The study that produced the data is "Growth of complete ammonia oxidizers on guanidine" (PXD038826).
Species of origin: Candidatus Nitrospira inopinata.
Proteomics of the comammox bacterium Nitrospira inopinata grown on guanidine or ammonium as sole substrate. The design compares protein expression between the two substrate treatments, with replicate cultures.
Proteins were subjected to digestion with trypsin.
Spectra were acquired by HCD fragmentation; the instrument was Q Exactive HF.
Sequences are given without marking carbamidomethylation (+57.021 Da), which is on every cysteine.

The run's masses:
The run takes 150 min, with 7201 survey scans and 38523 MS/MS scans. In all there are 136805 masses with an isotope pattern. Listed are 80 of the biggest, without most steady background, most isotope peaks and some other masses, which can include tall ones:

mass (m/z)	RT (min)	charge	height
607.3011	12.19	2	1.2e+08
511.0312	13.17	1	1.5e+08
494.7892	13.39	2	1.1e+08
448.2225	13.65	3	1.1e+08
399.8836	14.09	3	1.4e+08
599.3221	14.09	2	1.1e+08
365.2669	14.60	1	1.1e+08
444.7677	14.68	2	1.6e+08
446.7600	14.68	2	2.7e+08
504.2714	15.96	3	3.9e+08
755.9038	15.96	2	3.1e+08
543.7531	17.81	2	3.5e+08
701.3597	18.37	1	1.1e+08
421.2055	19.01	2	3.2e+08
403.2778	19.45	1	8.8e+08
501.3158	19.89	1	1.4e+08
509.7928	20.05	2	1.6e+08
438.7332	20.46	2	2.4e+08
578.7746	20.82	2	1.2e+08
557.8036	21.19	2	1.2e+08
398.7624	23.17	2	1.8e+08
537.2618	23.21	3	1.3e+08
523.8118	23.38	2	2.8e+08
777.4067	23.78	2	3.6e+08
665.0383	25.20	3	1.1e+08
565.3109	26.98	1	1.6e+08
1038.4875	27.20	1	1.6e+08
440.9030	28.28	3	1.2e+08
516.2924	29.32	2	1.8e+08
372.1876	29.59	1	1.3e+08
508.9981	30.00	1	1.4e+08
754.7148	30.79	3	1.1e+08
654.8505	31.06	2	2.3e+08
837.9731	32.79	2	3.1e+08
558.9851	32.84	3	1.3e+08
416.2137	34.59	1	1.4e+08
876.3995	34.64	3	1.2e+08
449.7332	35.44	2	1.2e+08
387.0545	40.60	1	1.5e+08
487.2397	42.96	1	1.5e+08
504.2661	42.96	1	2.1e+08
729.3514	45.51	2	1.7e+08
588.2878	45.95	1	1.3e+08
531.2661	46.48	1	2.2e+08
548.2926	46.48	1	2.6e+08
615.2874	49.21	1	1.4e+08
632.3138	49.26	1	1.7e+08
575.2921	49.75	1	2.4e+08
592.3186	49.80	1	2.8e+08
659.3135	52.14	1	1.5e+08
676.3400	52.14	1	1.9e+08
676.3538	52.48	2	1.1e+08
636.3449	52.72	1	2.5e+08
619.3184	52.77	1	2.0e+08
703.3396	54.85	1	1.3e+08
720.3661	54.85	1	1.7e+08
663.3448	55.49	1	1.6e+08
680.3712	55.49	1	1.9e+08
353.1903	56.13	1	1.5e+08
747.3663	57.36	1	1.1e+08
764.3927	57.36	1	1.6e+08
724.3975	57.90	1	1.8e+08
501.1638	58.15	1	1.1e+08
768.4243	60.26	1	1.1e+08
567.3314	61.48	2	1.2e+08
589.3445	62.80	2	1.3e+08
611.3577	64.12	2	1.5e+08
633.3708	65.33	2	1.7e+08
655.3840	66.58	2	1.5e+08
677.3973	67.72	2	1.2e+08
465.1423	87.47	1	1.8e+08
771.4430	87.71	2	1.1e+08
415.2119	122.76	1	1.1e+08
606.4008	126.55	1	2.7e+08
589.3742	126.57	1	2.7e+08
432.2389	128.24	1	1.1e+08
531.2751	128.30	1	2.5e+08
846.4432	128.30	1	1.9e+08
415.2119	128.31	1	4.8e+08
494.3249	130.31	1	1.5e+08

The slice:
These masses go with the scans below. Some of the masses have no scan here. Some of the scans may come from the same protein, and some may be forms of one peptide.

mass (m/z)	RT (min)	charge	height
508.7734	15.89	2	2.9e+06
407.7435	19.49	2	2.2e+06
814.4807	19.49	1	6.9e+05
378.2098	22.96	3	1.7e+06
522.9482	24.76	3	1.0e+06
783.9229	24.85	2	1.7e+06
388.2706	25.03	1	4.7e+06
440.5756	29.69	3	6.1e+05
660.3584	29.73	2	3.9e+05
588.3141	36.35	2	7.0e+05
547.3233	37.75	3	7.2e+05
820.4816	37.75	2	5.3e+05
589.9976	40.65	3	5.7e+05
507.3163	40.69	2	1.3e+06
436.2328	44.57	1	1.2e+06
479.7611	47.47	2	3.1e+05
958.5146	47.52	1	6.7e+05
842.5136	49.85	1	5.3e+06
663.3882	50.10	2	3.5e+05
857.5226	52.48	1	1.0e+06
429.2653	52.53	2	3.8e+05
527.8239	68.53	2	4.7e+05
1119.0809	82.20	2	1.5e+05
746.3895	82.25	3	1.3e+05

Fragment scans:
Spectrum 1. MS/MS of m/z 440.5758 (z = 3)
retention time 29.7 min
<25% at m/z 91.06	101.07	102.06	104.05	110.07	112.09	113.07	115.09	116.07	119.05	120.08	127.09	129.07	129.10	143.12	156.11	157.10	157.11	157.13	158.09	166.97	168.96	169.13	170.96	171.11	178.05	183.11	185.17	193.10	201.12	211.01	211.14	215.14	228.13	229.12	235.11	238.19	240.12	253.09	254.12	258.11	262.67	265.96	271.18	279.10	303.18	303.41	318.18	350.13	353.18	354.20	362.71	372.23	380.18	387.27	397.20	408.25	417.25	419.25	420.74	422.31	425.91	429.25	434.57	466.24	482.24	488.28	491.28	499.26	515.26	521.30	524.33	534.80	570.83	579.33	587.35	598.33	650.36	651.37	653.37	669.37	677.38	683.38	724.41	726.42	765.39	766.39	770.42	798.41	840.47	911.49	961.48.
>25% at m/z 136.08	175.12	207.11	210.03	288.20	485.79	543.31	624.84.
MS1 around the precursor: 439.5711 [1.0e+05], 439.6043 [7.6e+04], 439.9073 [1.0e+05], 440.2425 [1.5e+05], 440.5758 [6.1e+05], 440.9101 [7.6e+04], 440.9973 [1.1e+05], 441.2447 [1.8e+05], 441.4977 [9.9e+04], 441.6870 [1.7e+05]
Leading candidate: AYDLNRVAELR
How sure: near certain, 99%
Source protein: Chaperone protein ClpB (clpB, A0A0S4KRL9, Candidatus Nitrospira)
Annotation: immonium E = 102.06; immonium R-NH3 = 112.09; immonium Y = 136.08; VA-CO internal = 143.12; y1-H2O = 157.11; y1-NH3 = 158.09; VA internal = 171.11; y1 = 175.12; DL-CO internal = 201.12; a2 = 207.11; LN internal = 228.13; DL internal = 229.12; b2 = 235.11; y2-NH3 = 271.18; YD internal = 279.10; y2 = 288.20; b3 = 350.13; y6 2+ = 372.23; y3 = 417.25; y7-NH3 2+ = 420.74; y7 2+ = 429.25; y8 2+ = 485.79; y4 = 488.28; DLNR internal = 499.26; y9-NH3 2+ = 534.80; y9 2+ = 543.31; y5 = 587.35; y10 2+ = 624.84; y6-NH3 = 726.42; y7-NH3 = 840.47

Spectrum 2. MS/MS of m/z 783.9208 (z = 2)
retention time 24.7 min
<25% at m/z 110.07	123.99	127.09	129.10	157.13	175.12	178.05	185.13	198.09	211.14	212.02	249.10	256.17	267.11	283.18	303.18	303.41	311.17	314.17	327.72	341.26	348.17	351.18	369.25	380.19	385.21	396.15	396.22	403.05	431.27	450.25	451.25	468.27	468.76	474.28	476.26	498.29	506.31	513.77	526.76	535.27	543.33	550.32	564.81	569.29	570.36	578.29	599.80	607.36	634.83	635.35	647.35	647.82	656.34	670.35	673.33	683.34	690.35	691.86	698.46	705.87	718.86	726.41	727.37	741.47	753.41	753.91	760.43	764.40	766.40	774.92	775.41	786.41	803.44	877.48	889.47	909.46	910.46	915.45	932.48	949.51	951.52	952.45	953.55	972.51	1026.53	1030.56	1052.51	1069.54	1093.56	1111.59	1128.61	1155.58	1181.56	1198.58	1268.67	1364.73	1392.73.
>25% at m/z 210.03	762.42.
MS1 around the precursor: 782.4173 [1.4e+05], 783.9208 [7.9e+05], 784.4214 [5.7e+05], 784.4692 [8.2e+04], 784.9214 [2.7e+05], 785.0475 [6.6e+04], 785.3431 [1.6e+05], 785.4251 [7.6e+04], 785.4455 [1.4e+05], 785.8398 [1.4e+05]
Leading candidate: LAALEHELSEK[Carbamyl]QR
How sure: very likely, 90%
Source protein: Chaperone protein ClpB (clpB, A0A0S4KRL9, Candidatus Nitrospira)
Annotation: immonium H = 110.07; a2 = 157.13; y1 = 175.12; b2 = 185.13; b3 = 256.17; y2 = 303.18; ALE internal = 314.17; a4 = 341.26; b4 = 369.25; LEH internal = 380.19; AALE internal = 385.21; EHE internal = 396.15; y3 = 474.28; b5 = 498.29; y8-NH3 2+ = 526.76; y8 2+ = 535.27; y9 2+ = 599.80; a6 = 607.36; b6 = 635.35; y10-NH3 2+ = 647.82; y10 2+ = 656.34; y5-NH3 = 673.33; y11-NH3 2+ = 683.34; y5 = 690.35; y11 2+ = 691.86; y12-NH3 2+ = 718.86; y12 2+ = 727.37; b7 = 764.40; precursor-H2O 2+ = 774.92; precursor-NH3 2+ = 775.41; y6-NH3 = 786.41; y6 = 803.44; b8 = 877.48; y7-NH3 = 915.45; y7 = 932.48; y8-NH3 = 1052.51; y8 = 1069.54; b10 = 1093.56; y9-NH3 = 1181.56; y9 = 1198.58; b12 = 1392.73

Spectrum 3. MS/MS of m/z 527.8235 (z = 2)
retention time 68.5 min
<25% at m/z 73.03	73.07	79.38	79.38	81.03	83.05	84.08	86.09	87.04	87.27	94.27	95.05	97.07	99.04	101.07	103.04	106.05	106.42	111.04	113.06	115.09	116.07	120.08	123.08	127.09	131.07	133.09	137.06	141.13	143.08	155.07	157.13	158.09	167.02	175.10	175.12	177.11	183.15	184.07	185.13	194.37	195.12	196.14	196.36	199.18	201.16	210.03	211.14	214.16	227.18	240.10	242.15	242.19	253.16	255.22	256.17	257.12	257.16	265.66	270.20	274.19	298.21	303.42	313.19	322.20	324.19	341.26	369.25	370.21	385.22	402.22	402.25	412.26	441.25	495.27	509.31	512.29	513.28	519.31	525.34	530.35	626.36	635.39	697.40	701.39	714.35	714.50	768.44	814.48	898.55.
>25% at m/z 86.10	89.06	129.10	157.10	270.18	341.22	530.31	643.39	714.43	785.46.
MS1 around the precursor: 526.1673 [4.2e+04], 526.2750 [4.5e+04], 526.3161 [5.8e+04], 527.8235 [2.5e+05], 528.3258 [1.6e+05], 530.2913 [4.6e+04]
Leading candidate: [Carbamyl]-LLAALQQVR
How sure: very likely, 90%
Source protein: Chaperone protein ClpB (clpB, A0A0S4KRL9, Candidatus Nitrospira)
Annotation: immonium L/I = 86.10; immonium Q = 101.07; AA-CO internal = 115.09; a1 = 129.10; AA internal = 143.08; b1 = 157.10; LA-CO internal = 157.13; y1-NH3 = 158.09; y1 = 175.12; LA internal = 185.13; LQ-CO internal = 214.16; LQ internal = 242.15; a2 = 242.19; LAA internal = 256.17; QQ internal = 257.12; y2-NH3 = 257.16; y4 2+ = 265.66; b2 = 270.18; y2 = 274.19; ALQ internal = 313.19; y5 2+ = 322.20; b3 = 341.22; LAAL internal = 369.25; LQQ internal = 370.21; y3-NH3 = 385.22; y3 = 402.25; b4 = 412.26; ALQQ internal = 441.25; y4-H2O = 512.29; y4-NH3 = 513.28; precursor-NH3 2+ = 519.31; b5 = 525.34; y4 = 530.31; y5-NH3 = 626.36; b6-H2O = 635.39; y5 = 643.39; y6-NH3 = 697.40; y6 = 714.43; y7-NH3 = 768.44; y7 = 785.46; y8 = 898.55

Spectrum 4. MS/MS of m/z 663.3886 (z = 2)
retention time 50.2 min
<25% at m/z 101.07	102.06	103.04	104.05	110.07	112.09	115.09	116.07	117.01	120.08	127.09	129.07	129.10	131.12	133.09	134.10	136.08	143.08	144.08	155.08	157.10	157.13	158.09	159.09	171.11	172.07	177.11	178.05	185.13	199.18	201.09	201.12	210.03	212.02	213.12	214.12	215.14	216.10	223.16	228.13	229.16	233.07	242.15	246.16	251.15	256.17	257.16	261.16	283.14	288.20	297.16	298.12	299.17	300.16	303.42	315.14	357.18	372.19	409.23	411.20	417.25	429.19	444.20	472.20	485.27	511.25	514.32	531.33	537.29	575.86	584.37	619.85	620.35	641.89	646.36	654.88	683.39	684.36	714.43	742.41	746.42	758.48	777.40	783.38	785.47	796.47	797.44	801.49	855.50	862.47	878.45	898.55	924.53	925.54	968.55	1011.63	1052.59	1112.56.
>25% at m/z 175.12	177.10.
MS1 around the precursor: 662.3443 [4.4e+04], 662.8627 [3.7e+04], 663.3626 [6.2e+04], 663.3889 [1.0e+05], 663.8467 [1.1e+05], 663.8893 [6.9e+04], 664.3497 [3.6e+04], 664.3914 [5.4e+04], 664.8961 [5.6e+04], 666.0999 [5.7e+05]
Compared with scan 3, the neutral mass is about 271.13 Da heavier. Recurring here: that scan's y1, y6, y7 and y8. Shifted by that mass: scan 3's b4 to 683.39 (b6 here), b5 to 796.47 (b7 here).
Leading candidate: [Carbamyl]-DRLLAALQQVR
How sure: likely, 80%
Source protein: Chaperone protein ClpB (clpB, A0A0S4KRL9, Candidatus Nitrospira), if the peptide is right
Annotation: immonium Q = 101.07; immonium R-NH3 = 112.09; y1-NH3 = 158.09; y1 = 175.12; y2-NH3 = 257.16; b2-NH3 = 298.12; b2 = 315.14; b3-NH3 = 411.20; y10-NH3 2+ = 575.86; y10 2+ = 584.37; precursor-NH3 2+ = 654.88; b6 = 683.39; y6 = 714.43; y7 = 785.47; b7 = 796.47; y8 = 898.55; b8 = 924.53; y9 = 1011.63; b9 = 1052.59

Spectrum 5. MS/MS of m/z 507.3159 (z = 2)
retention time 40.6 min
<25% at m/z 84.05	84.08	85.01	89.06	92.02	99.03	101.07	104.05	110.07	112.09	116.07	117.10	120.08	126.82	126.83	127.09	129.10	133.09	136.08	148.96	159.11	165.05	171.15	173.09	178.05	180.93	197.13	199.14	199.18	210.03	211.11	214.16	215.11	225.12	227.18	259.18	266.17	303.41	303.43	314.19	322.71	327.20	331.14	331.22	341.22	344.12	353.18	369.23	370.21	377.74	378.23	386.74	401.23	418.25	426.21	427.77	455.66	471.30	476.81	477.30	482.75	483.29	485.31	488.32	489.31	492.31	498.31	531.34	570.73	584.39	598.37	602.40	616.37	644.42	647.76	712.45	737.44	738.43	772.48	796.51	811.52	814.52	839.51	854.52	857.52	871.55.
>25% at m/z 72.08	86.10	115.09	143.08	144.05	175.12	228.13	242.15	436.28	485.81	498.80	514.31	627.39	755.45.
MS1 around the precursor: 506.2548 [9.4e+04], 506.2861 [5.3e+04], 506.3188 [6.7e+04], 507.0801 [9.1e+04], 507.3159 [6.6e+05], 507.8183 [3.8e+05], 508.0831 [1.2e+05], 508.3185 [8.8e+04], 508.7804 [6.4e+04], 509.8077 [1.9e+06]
Leading candidate: [Carbamyl]-VVQILSRR
How sure: very likely, 85%
Source protein: Chaperone protein ClpB (clpB, A0A0S4KRL9, Candidatus Nitrospira)
Annotation: immonium V = 72.08; immonium Q-NH3 = 84.05; immonium L/I = 86.10; immonium Q = 101.07; immonium R-NH3 = 112.09; a1 = 115.09; b1 = 143.08; y1 = 175.12; IL-CO internal = 199.18; a2 = 214.16; IL internal = 227.18; VQ internal = 228.13; b2 = 242.15; y4 2+ = 266.17; y2-NH3 = 314.19; y5 2+ = 322.71; y2 = 331.22; VQI internal = 341.22; b3-NH3 = 353.18; b3 = 370.21; y6-H2O 2+ = 377.74; y6-NH3 2+ = 378.23; y6 2+ = 386.74; y3-NH3 = 401.23; y3 = 418.25; y7-NH3 2+ = 427.77; y7 2+ = 436.28; b4 = 483.29; precursor-H2O 2+ = 498.31; precursor-NH3 2+ = 498.80; y4-NH3 = 514.31; y4 = 531.34; y5-NH3 = 627.39; y5 = 644.42; y6-NH3 = 755.45; y6 = 772.48; a7 = 811.52; b7 = 839.51; y7-NH3 = 854.52; y7 = 871.55

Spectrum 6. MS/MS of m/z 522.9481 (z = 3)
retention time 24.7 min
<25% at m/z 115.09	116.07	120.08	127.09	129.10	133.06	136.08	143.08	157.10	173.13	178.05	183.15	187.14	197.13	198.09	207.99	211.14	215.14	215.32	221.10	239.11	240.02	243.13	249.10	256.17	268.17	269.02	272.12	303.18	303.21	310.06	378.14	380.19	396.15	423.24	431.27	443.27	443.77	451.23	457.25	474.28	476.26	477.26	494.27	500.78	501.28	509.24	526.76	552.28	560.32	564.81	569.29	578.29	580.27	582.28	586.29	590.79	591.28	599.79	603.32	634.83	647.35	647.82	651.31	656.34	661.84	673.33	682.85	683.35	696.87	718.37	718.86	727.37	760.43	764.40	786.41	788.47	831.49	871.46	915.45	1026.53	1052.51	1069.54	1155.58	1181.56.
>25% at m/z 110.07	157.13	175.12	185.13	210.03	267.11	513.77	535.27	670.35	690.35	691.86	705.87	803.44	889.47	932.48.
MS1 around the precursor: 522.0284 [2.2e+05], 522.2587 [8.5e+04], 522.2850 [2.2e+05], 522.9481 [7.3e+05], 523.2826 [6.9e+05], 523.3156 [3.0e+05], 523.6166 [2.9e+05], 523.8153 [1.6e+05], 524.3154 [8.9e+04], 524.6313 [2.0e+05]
Same neutral mass as scan 2, at another charge and at about the same time. Shared peaks include scan 2's y6, y7, y8, y8 2+, y9 2+, y10 2+, y11 2+ and y12 2+.
Leading candidate: LAALEHELSEK[Carbamyl]QR
How sure: very likely, 90%
Source protein: Chaperone protein ClpB (clpB, A0A0S4KRL9, Candidatus Nitrospira)
Annotation: immonium H = 110.07; AA-CO internal = 115.09; AA internal = 143.08; a2 = 157.13; y1 = 175.12; b2 = 185.13; LE-CO internal = 215.14; EH-CO internal = 239.11; LE internal = 243.13; EH-H2O internal = 249.10; b3 = 256.17; EH internal = 267.11; y2 = 303.18; EHE-H2O internal = 378.14; LEH internal = 380.19; EHE internal = 396.15; ALEH internal = 451.23; y3-NH3 = 457.25; y3 = 474.28; LEHE internal = 509.24; y8-NH3 2+ = 526.76; y8 2+ = 535.27; y4-NH3 = 586.29; y9-H2O 2+ = 590.79; y9-NH3 2+ = 591.28; y9 2+ = 599.79; y4 = 603.32; y10-NH3 2+ = 647.82; y10 2+ = 656.34; y5-NH3 = 673.33; y11-H2O 2+ = 682.85; y11-NH3 2+ = 683.35; y5 = 690.35; y11 2+ = 691.86; b12 2+ = 696.87; y12-H2O 2+ = 718.37; y12-NH3 2+ = 718.86; y12 2+ = 727.37; b7 = 764.40; y6-NH3 = 786.41; y6 = 803.44; y7-NH3 = 915.45; y7 = 932.48; y8-NH3 = 1052.51; y8 = 1069.54; y9-NH3 = 1181.56

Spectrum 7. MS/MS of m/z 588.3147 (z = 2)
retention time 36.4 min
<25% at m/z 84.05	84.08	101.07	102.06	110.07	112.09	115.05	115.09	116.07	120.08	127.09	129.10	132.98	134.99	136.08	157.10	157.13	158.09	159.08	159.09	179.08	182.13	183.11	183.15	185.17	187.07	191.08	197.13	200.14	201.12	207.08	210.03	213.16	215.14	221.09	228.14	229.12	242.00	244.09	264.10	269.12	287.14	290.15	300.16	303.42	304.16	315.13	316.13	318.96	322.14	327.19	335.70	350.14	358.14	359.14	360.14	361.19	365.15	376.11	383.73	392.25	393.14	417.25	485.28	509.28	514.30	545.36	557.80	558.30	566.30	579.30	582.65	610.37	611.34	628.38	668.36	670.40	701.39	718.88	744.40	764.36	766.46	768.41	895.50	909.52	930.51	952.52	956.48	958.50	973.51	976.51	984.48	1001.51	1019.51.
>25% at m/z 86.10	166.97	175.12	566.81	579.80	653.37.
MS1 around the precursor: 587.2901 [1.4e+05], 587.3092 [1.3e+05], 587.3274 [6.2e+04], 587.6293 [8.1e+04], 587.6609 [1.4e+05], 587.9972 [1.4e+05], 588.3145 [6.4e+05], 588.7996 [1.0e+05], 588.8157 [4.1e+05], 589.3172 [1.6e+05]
Leading candidate: [Carbamyl]-YGELPRLER
How sure: very likely, 90%
Source protein: Chaperone protein ClpB (clpB, A0A0S4KRL9, Candidatus Nitrospira)
Annotation: immonium E-H2O = 84.05; immonium L/I = 86.10; immonium E = 102.06; immonium R-NH3 = 112.09; immonium Y = 136.08; y1-NH3 = 158.09; GE-CO internal = 159.08; y1 = 175.12; a1 = 179.08; GE internal = 187.07; b1 = 207.08; b2 = 264.10; y2-NH3 = 287.14; GEL internal = 300.16; y2 = 304.16; y5-NH3 2+ = 327.19; y5 2+ = 335.70; a3 = 365.15; y6-NH3 2+ = 383.73; y6 2+ = 392.25; b3 = 393.14; y3 = 417.25; y8 2+ = 485.28; precursor-NH3 2+ = 579.80; y5-NH3 = 653.37; y5 = 670.40; y6-NH3 = 766.46; y7-NH3 = 895.50; y8-NH3 = 952.52; a8 = 973.51; b8-NH3 = 984.48; b8 = 1001.51

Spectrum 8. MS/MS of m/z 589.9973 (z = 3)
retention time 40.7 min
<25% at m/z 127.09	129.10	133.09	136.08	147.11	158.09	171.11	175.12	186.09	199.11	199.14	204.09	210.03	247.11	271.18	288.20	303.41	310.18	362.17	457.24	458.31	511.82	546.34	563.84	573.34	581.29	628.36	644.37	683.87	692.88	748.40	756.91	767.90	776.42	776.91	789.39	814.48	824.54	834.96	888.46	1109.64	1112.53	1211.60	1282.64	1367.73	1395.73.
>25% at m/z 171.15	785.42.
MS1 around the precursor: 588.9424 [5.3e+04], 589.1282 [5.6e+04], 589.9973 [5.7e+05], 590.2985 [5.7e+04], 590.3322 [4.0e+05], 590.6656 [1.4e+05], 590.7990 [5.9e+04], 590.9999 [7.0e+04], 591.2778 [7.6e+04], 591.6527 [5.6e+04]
Leading candidate: VVGQEEGVRAVADAVLR
How sure: near certain, 99%
Source protein: Chaperone protein ClpB (clpB, A0A0S4KRL9, Candidatus Nitrospira)
Annotation: y1-NH3 = 158.09; AV internal = 171.11; a2 = 171.15; y1 = 175.12; GQ internal = 186.09; b2 = 199.14; y2-NH3 = 271.18; y2 = 288.20; y4 = 458.31; y11 2+ = 563.84; y5 = 573.34; y12 2+ = 628.36; y6 = 644.37; y13-H2O 2+ = 683.87; y13 2+ = 692.88; y14-NH3 2+ = 748.40; y14 2+ = 756.91; y15-H2O 2+ = 776.42; y15-NH3 2+ = 776.91; y15 2+ = 785.42; y8 = 814.48; y16 2+ = 834.96; y11-NH3 = 1109.64; y13-NH3 = 1367.73

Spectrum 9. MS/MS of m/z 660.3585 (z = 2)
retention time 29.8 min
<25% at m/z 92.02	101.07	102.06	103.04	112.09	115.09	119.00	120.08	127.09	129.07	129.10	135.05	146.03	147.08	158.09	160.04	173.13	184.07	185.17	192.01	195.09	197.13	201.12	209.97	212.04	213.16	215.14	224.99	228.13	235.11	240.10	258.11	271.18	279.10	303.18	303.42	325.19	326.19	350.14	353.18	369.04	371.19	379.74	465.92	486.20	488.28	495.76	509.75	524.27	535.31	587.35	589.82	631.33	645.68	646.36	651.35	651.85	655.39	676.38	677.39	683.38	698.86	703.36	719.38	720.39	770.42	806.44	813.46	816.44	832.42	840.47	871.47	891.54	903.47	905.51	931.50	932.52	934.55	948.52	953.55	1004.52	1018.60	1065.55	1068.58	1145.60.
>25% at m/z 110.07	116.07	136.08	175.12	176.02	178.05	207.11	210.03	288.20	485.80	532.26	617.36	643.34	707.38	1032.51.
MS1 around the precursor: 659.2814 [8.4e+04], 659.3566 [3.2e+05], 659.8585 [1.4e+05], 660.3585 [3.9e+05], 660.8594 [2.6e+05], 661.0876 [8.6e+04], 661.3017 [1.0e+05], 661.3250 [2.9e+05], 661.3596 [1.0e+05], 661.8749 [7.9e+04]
The same neutral mass as scan 1, in a different charge state and at about the same time. Shared peaks include that scan's b2, b3, y1, y2, y4, y5 and y8 2+.
Leading candidate: AYDLNRVAELR
How sure: near certain, 99%
Source protein: Chaperone protein ClpB (clpB, A0A0S4KRL9, Candidatus Nitrospira)
Annotation: immonium E = 102.06; immonium R-NH3 = 112.09; immonium Y = 136.08; y1-NH3 = 158.09; y1 = 175.12; a2 = 207.11; b2 = 235.11; y2-NH3 = 271.18; y2 = 288.20; b3 = 350.14; y8 2+ = 485.80; y4 = 488.28; y5 = 587.35; precursor-H2O 2+ = 651.35; precursor-NH3 2+ = 651.85; b7 = 832.42; y7-NH3 = 840.47; b8 = 903.47; y8-NH3 = 953.55; a9 = 1004.52; b9 = 1032.51; y9-NH3 = 1068.58; b10 = 1145.60

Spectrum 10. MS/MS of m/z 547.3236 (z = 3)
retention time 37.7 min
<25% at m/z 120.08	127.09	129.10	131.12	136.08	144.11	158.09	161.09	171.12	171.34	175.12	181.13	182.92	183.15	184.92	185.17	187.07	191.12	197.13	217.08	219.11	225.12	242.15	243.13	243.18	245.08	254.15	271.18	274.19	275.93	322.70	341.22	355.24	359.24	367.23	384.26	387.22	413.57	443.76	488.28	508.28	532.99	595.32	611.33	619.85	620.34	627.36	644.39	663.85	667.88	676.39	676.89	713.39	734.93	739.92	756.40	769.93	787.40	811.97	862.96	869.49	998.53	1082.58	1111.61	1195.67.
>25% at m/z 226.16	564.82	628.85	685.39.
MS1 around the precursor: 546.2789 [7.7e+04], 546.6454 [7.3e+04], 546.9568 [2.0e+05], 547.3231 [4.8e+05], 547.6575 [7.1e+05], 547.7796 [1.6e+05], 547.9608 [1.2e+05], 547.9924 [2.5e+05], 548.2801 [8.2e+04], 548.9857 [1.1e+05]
Leading candidate: K[Carbamyl]VLQLEIEREALR
How sure: very likely, 85%
Competing matches: [Carbamyl]-KVLQLEIEREALR - long shot, 5%
The doubt is over which residue is modified.
Source protein: Chaperone protein ClpB (clpB, A0A0S4KRL9, Candidatus Nitrospira)
Annotation, assuming the first: b2-H2O 2+ = 127.09; a1 = 144.11; y1-NH3 = 158.09; y1 = 175.12; LE-H2O internal = 225.12; LQ internal = 242.15; LE internal = 243.13; a2 = 243.18; b2-NH3 = 254.15; b2 = 271.18; y5 2+ = 322.70; VLQ internal = 341.22; LQL internal = 355.24; y3 = 359.24; b3-NH3 = 367.23; b3 = 384.26; y6 2+ = 387.22; y7 2+ = 443.76; y4 = 488.28; y8 2+ = 508.28; y9 2+ = 564.82; y10-H2O 2+ = 619.85; y10-NH3 2+ = 620.34; y5-NH3 = 627.36; y10 2+ = 628.85; y5 = 644.39; b11-H2O 2+ = 667.88; y11-H2O 2+ = 676.39; b11 2+ = 676.89; y11 2+ = 685.39; y12 2+ = 734.93; y6-NH3 = 756.40; y7-NH3 = 869.49; y8-NH3 = 998.53; y9-NH3 = 1111.61

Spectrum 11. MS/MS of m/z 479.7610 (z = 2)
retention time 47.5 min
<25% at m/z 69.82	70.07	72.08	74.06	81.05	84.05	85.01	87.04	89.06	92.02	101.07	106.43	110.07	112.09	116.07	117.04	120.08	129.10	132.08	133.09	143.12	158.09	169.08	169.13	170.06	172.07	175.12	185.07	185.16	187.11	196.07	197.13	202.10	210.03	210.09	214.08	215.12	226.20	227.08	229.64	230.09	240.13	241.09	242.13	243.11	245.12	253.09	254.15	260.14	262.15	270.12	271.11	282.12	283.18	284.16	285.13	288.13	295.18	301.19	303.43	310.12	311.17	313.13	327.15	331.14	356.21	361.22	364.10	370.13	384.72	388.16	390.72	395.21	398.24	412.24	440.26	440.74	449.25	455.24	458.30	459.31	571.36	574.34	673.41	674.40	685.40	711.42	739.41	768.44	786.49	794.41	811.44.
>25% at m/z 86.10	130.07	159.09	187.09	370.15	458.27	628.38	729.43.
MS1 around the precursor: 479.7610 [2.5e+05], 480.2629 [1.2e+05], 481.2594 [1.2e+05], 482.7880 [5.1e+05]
Leading candidate: [Carbamyl]-WTGIPVSR
How sure: very likely, 90%
Source protein: Chaperone protein ClpB (clpB, A0A0S4KRL9, Candidatus Nitrospira)
Annotation: immonium P = 70.07; immonium V = 72.08; immonium T = 74.06; immonium L/I = 86.10; immonium R-NH3 = 112.09; y1-NH3 = 158.09; immonium W = 159.09; PV-CO internal = 169.13; y1 = 175.12; VS internal = 187.11; PV internal = 197.13; a1 = 202.10; y4 2+ = 229.64; b1 = 230.09; y2-NH3 = 245.12; y2 = 262.15; PVS internal = 284.16; b2-H2O = 313.13; b2 = 331.14; y7-H2O 2+ = 356.21; y3 = 361.22; b3-H2O = 370.15; b3 = 388.16; y4-H2O = 440.26; y4 = 458.27; y5 = 571.36; y6 = 628.38; y7-H2O = 711.42; y7 = 729.43

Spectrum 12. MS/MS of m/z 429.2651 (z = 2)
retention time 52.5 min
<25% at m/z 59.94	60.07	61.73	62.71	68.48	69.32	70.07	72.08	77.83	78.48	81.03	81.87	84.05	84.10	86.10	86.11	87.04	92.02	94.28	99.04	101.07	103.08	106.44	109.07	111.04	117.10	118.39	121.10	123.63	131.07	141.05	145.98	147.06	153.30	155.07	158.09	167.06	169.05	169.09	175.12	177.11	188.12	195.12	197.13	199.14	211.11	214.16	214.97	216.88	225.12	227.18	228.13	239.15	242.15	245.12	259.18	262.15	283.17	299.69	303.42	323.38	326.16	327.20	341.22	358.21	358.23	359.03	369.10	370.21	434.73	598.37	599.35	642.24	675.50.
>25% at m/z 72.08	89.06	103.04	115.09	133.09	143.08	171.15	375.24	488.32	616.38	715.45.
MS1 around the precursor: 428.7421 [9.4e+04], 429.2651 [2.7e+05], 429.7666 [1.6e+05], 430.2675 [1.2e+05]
Relative to scan 5, this peptide measures about 156.10 Da lighter. Shared peaks include that scan's b1, b2, b3 and y1. Shifted by that mass: scan 5's y3 to 262.15 (y2 here), y4 to 375.24 (y3 here), y5 to 488.32 (y4 here), y6 to 616.38 (y5 here), y7 to 715.45 (y6 here).
Leading candidate: [Carbamyl]-VVQILSR
How sure: very likely, 85%
Source protein: Chaperone protein ClpB (clpB, A0A0S4KRL9, Candidatus Nitrospira)
Annotation: immonium V = 72.08; immonium Q-NH3 = 84.05; immonium L/I = 86.10; immonium Q = 101.07; a1 = 115.09; b1 = 143.08; y1-NH3 = 158.09; y1 = 175.12; a2 = 214.16; IL internal = 227.18; VQ internal = 228.13; b2 = 242.15; y2-NH3 = 245.12; y2 = 262.15; y5-H2O 2+ = 299.69; VQI internal = 341.22; y3-NH3 = 358.21; y6 2+ = 358.23; b3 = 370.21; y3 = 375.24; y4 = 488.32; y5-H2O = 598.37; y5-NH3 = 599.35; y5 = 616.38; y6 = 715.45

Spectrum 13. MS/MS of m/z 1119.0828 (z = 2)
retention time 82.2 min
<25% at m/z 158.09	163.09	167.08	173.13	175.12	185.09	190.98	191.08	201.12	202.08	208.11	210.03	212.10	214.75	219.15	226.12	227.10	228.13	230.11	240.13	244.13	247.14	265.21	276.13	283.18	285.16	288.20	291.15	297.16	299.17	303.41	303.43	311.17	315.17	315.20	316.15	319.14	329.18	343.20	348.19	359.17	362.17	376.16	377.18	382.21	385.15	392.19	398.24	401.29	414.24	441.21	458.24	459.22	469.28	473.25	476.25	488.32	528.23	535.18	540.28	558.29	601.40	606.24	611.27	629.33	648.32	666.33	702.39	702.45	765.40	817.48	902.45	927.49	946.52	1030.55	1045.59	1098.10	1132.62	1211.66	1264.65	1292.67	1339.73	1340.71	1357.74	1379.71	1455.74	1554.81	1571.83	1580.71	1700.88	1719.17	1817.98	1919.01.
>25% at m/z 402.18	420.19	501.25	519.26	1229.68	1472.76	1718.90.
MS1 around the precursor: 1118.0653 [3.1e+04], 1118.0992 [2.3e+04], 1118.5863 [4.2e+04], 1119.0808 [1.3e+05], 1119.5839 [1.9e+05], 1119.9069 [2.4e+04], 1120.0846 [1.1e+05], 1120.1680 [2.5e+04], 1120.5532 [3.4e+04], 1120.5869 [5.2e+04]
Leading candidate: [Carbamyl]-FQTVFVDQPSVEDTISILR
How sure: very likely, 90%
Source protein: Chaperone protein ClpB (clpB, A0A0S4KRL9, Candidatus Nitrospira)
Annotation: y1-NH3 = 158.09; a1 = 163.09; PS-H2O internal = 167.08; TV-CO internal = 173.13; y1 = 175.12; PS internal = 185.09; b1 = 191.08; TV internal = 201.12; QT-H2O internal = 212.10; VF-CO internal = 219.15; QP internal = 226.12; QT internal = 230.11; VF internal = 247.14; y2 = 288.20; a2 = 291.15; QTV-H2O internal = 311.17; SVE internal = 316.15; b2 = 319.14; QTV internal = 329.18; TVF internal = 348.19; FVD internal = 362.17; a3 = 392.19; y3 = 401.29; b3-H2O = 402.18; b3 = 420.19; QTVF internal = 476.25; y4 = 488.32; b4-H2O = 501.25; b4 = 519.26; PSVED internal = 528.23; y5 = 601.40; b5-H2O = 648.32; b5 = 666.33; y6 = 702.45; b6 = 765.40; y7 = 817.48; y8 = 946.52; y9 = 1045.59; y10 = 1132.62; y11-H2O = 1211.66; y11 = 1229.68; y12-H2O = 1339.73; y12-NH3 = 1340.71; y12 = 1357.74; y13-NH3 = 1455.74; y13 = 1472.76; y14-NH3 = 1554.81; y14 = 1571.83; y15-H2O = 1700.88; y15 = 1718.90; y16 = 1817.98; y17 = 1919.01

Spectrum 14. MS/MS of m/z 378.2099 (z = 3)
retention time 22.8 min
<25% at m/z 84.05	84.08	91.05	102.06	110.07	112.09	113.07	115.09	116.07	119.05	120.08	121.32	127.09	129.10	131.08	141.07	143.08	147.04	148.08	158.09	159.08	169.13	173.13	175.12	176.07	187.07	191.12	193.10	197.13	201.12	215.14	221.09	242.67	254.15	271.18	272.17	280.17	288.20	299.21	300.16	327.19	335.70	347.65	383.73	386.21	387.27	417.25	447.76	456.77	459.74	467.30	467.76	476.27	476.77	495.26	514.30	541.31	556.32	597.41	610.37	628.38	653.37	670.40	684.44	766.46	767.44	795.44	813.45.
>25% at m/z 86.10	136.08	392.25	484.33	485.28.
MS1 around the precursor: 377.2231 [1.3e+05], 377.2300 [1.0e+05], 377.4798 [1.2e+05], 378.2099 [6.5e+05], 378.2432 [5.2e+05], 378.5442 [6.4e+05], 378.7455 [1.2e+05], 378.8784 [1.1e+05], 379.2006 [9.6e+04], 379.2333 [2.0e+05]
Relative to scan 7, the neutral mass is about 43.01 Da lighter. Shared peaks include that scan's y1, y3, y5, y5 2+, y6 2+ and y8 2+. Shifted by that mass: scan 7's b2 to 221.09.
Leading candidate: YGELPRLER
How sure: near certain, 98%
Source protein: Chaperone protein ClpB (clpB, A0A0S4KRL9, Candidatus Nitrospira)
Annotation: immonium E-H2O = 84.05; immonium L/I = 86.10; immonium E = 102.06; immonium R-NH3 = 112.09; immonium Y = 136.08; y1-NH3 = 158.09; GE-CO internal = 159.08; y1 = 175.12; GE internal = 187.07; a2 = 193.10; b2 = 221.09; GEL internal = 300.16; y5-NH3 2+ = 327.19; y5 2+ = 335.70; y6-NH3 2+ = 383.73; y6 2+ = 392.25; y3 = 417.25; y7-H2O 2+ = 447.76; y7 2+ = 456.77; y8-H2O 2+ = 476.27; y8-NH3 2+ = 476.77; y8 2+ = 485.28; y4-NH3 = 556.32; y5-NH3 = 653.37; y5 = 670.40; y6-NH3 = 766.46

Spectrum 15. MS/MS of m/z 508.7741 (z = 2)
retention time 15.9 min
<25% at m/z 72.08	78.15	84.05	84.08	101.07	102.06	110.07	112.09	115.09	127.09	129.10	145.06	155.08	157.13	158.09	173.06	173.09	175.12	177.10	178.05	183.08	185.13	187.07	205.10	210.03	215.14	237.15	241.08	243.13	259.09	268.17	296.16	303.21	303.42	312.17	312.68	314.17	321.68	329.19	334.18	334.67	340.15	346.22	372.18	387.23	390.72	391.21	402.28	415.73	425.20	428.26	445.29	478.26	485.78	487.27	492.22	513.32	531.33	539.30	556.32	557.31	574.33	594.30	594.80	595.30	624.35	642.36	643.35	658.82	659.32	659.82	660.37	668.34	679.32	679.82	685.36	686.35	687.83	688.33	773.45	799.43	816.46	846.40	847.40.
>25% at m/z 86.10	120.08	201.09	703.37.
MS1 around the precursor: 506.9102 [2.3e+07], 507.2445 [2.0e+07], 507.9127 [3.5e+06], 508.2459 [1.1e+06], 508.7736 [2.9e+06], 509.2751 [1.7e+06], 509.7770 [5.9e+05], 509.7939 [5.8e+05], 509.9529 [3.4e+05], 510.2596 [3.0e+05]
Leading candidate: EAIEEVK[Carbamyl]R
How sure: very likely, 90%
Source protein: Chaperone protein ClpB (clpB, A0A0S4KRL9, Candidatus Nitrospira)
Annotation: immonium V = 72.08; immonium E-H2O = 84.05; immonium L/I = 86.10; a1 = 102.06; immonium R-NH3 = 112.09; AI-CO internal = 157.13; y1-NH3 = 158.09; a2 = 173.09; y1 = 175.12; b2-H2O = 183.08; AI internal = 185.13; b2 = 201.09; IE-CO internal = 215.14; EE-H2O internal = 241.08; IE internal = 243.13; EE internal = 259.09; b3-H2O = 296.16; b3 = 314.17; y2-NH3 = 329.19; y2 = 346.22; IEE internal = 372.18; b4-H2O = 425.20; y3-NH3 = 428.26; y3 = 445.29; y4-H2O = 556.32; y4-NH3 = 557.31; y4 = 574.33; y5-H2O = 685.36; y5-NH3 = 686.35; y5 = 703.37; y6-NH3 = 799.43; y6 = 816.46

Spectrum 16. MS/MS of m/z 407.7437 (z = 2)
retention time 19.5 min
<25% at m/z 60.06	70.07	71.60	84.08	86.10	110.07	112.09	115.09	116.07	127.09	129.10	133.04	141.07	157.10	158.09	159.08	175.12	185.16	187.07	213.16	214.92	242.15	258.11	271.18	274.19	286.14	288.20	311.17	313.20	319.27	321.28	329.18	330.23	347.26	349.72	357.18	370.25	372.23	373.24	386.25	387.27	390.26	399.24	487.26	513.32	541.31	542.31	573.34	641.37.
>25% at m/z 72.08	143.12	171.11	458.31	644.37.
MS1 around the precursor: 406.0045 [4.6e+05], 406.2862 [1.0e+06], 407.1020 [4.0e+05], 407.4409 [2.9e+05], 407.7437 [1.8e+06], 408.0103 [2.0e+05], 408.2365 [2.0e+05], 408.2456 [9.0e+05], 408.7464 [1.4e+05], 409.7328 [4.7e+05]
Relative to scan 8, this peptide measures about 953.50 Da lighter. Recurring here: scan 8's y1, y2, y4, y5 and y6.
Leading candidate: AVADAVLR
How sure: near certain, 99%
Source protein: Chaperone protein ClpB (clpB, A0A0S4KRL9, Candidatus Nitrospira)
Annotation: immonium V = 72.08; immonium L/I = 86.10; immonium R-NH3 = 112.09; a2 = 143.12; y1-NH3 = 158.09; AD-CO internal = 159.08; b2 = 171.11; y1 = 175.12; VL-CO internal = 185.16; AD internal = 187.07; VL internal = 213.16; b3 = 242.15; ADA internal = 258.11; y2-NH3 = 271.18; VAD internal = 286.14; y2 = 288.20; a4 = 329.18; b4 = 357.18; y3-NH3 = 370.25; y3 = 387.27; y4 = 458.31; y5 = 573.34; y6 = 644.37

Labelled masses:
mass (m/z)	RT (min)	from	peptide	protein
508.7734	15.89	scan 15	EAIEEVK[Carbamyl]R	clpB
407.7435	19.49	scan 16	AVADAVLR	clpB
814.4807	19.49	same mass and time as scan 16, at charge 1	AVADAVLR	clpB
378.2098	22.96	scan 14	YGELPRLER	clpB
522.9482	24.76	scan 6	LAALEHELSEK[Carbamyl]QR	clpB
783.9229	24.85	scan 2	LAALEHELSEK[Carbamyl]QR	clpB
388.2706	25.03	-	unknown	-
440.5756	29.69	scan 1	AYDLNRVAELR	clpB
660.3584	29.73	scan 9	AYDLNRVAELR	clpB
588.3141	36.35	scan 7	[Carbamyl]-YGELPRLER	clpB
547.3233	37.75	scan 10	K[Carbamyl]VLQLEIEREALR (site uncertain)	clpB
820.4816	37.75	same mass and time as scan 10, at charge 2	K[Carbamyl]VLQLEIEREALR (site uncertain)	clpB
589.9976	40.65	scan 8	VVGQEEGVRAVADAVLR	clpB
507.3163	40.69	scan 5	[Carbamyl]-VVQILSRR	clpB
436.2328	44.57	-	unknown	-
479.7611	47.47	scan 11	[Carbamyl]-WTGIPVSR	clpB
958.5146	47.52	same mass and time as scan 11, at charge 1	[Carbamyl]-WTGIPVSR	clpB
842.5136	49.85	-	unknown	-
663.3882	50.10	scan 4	[Carbamyl]-DRLLAALQQVR (uncertain)	clpB, if the peptide is right
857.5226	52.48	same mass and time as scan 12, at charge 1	[Carbamyl]-VVQILSR	clpB
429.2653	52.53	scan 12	[Carbamyl]-VVQILSR	clpB
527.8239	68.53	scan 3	[Carbamyl]-LLAALQQVR	clpB
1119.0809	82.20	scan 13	[Carbamyl]-FQTVFVDQPSVEDTISILR	clpB
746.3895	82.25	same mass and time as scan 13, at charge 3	[Carbamyl]-FQTVFVDQPSVEDTISILR	clpB

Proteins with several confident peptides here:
- Scans 1, 2, 3, 5, 6, 7, 8, 9, 10, 11, 12, 13, 14, 15 and 16: 12 peptides of Chaperone protein ClpB (clpB, A0A0S4KRL9, Candidatus Nitrospira). These scans cover residues 135-143, 189-196, 332-350, 417-429, 440-452, 476-483, 491-510, 545-552 and 572-588 of its 874 residues. Scan 4 may belong here too.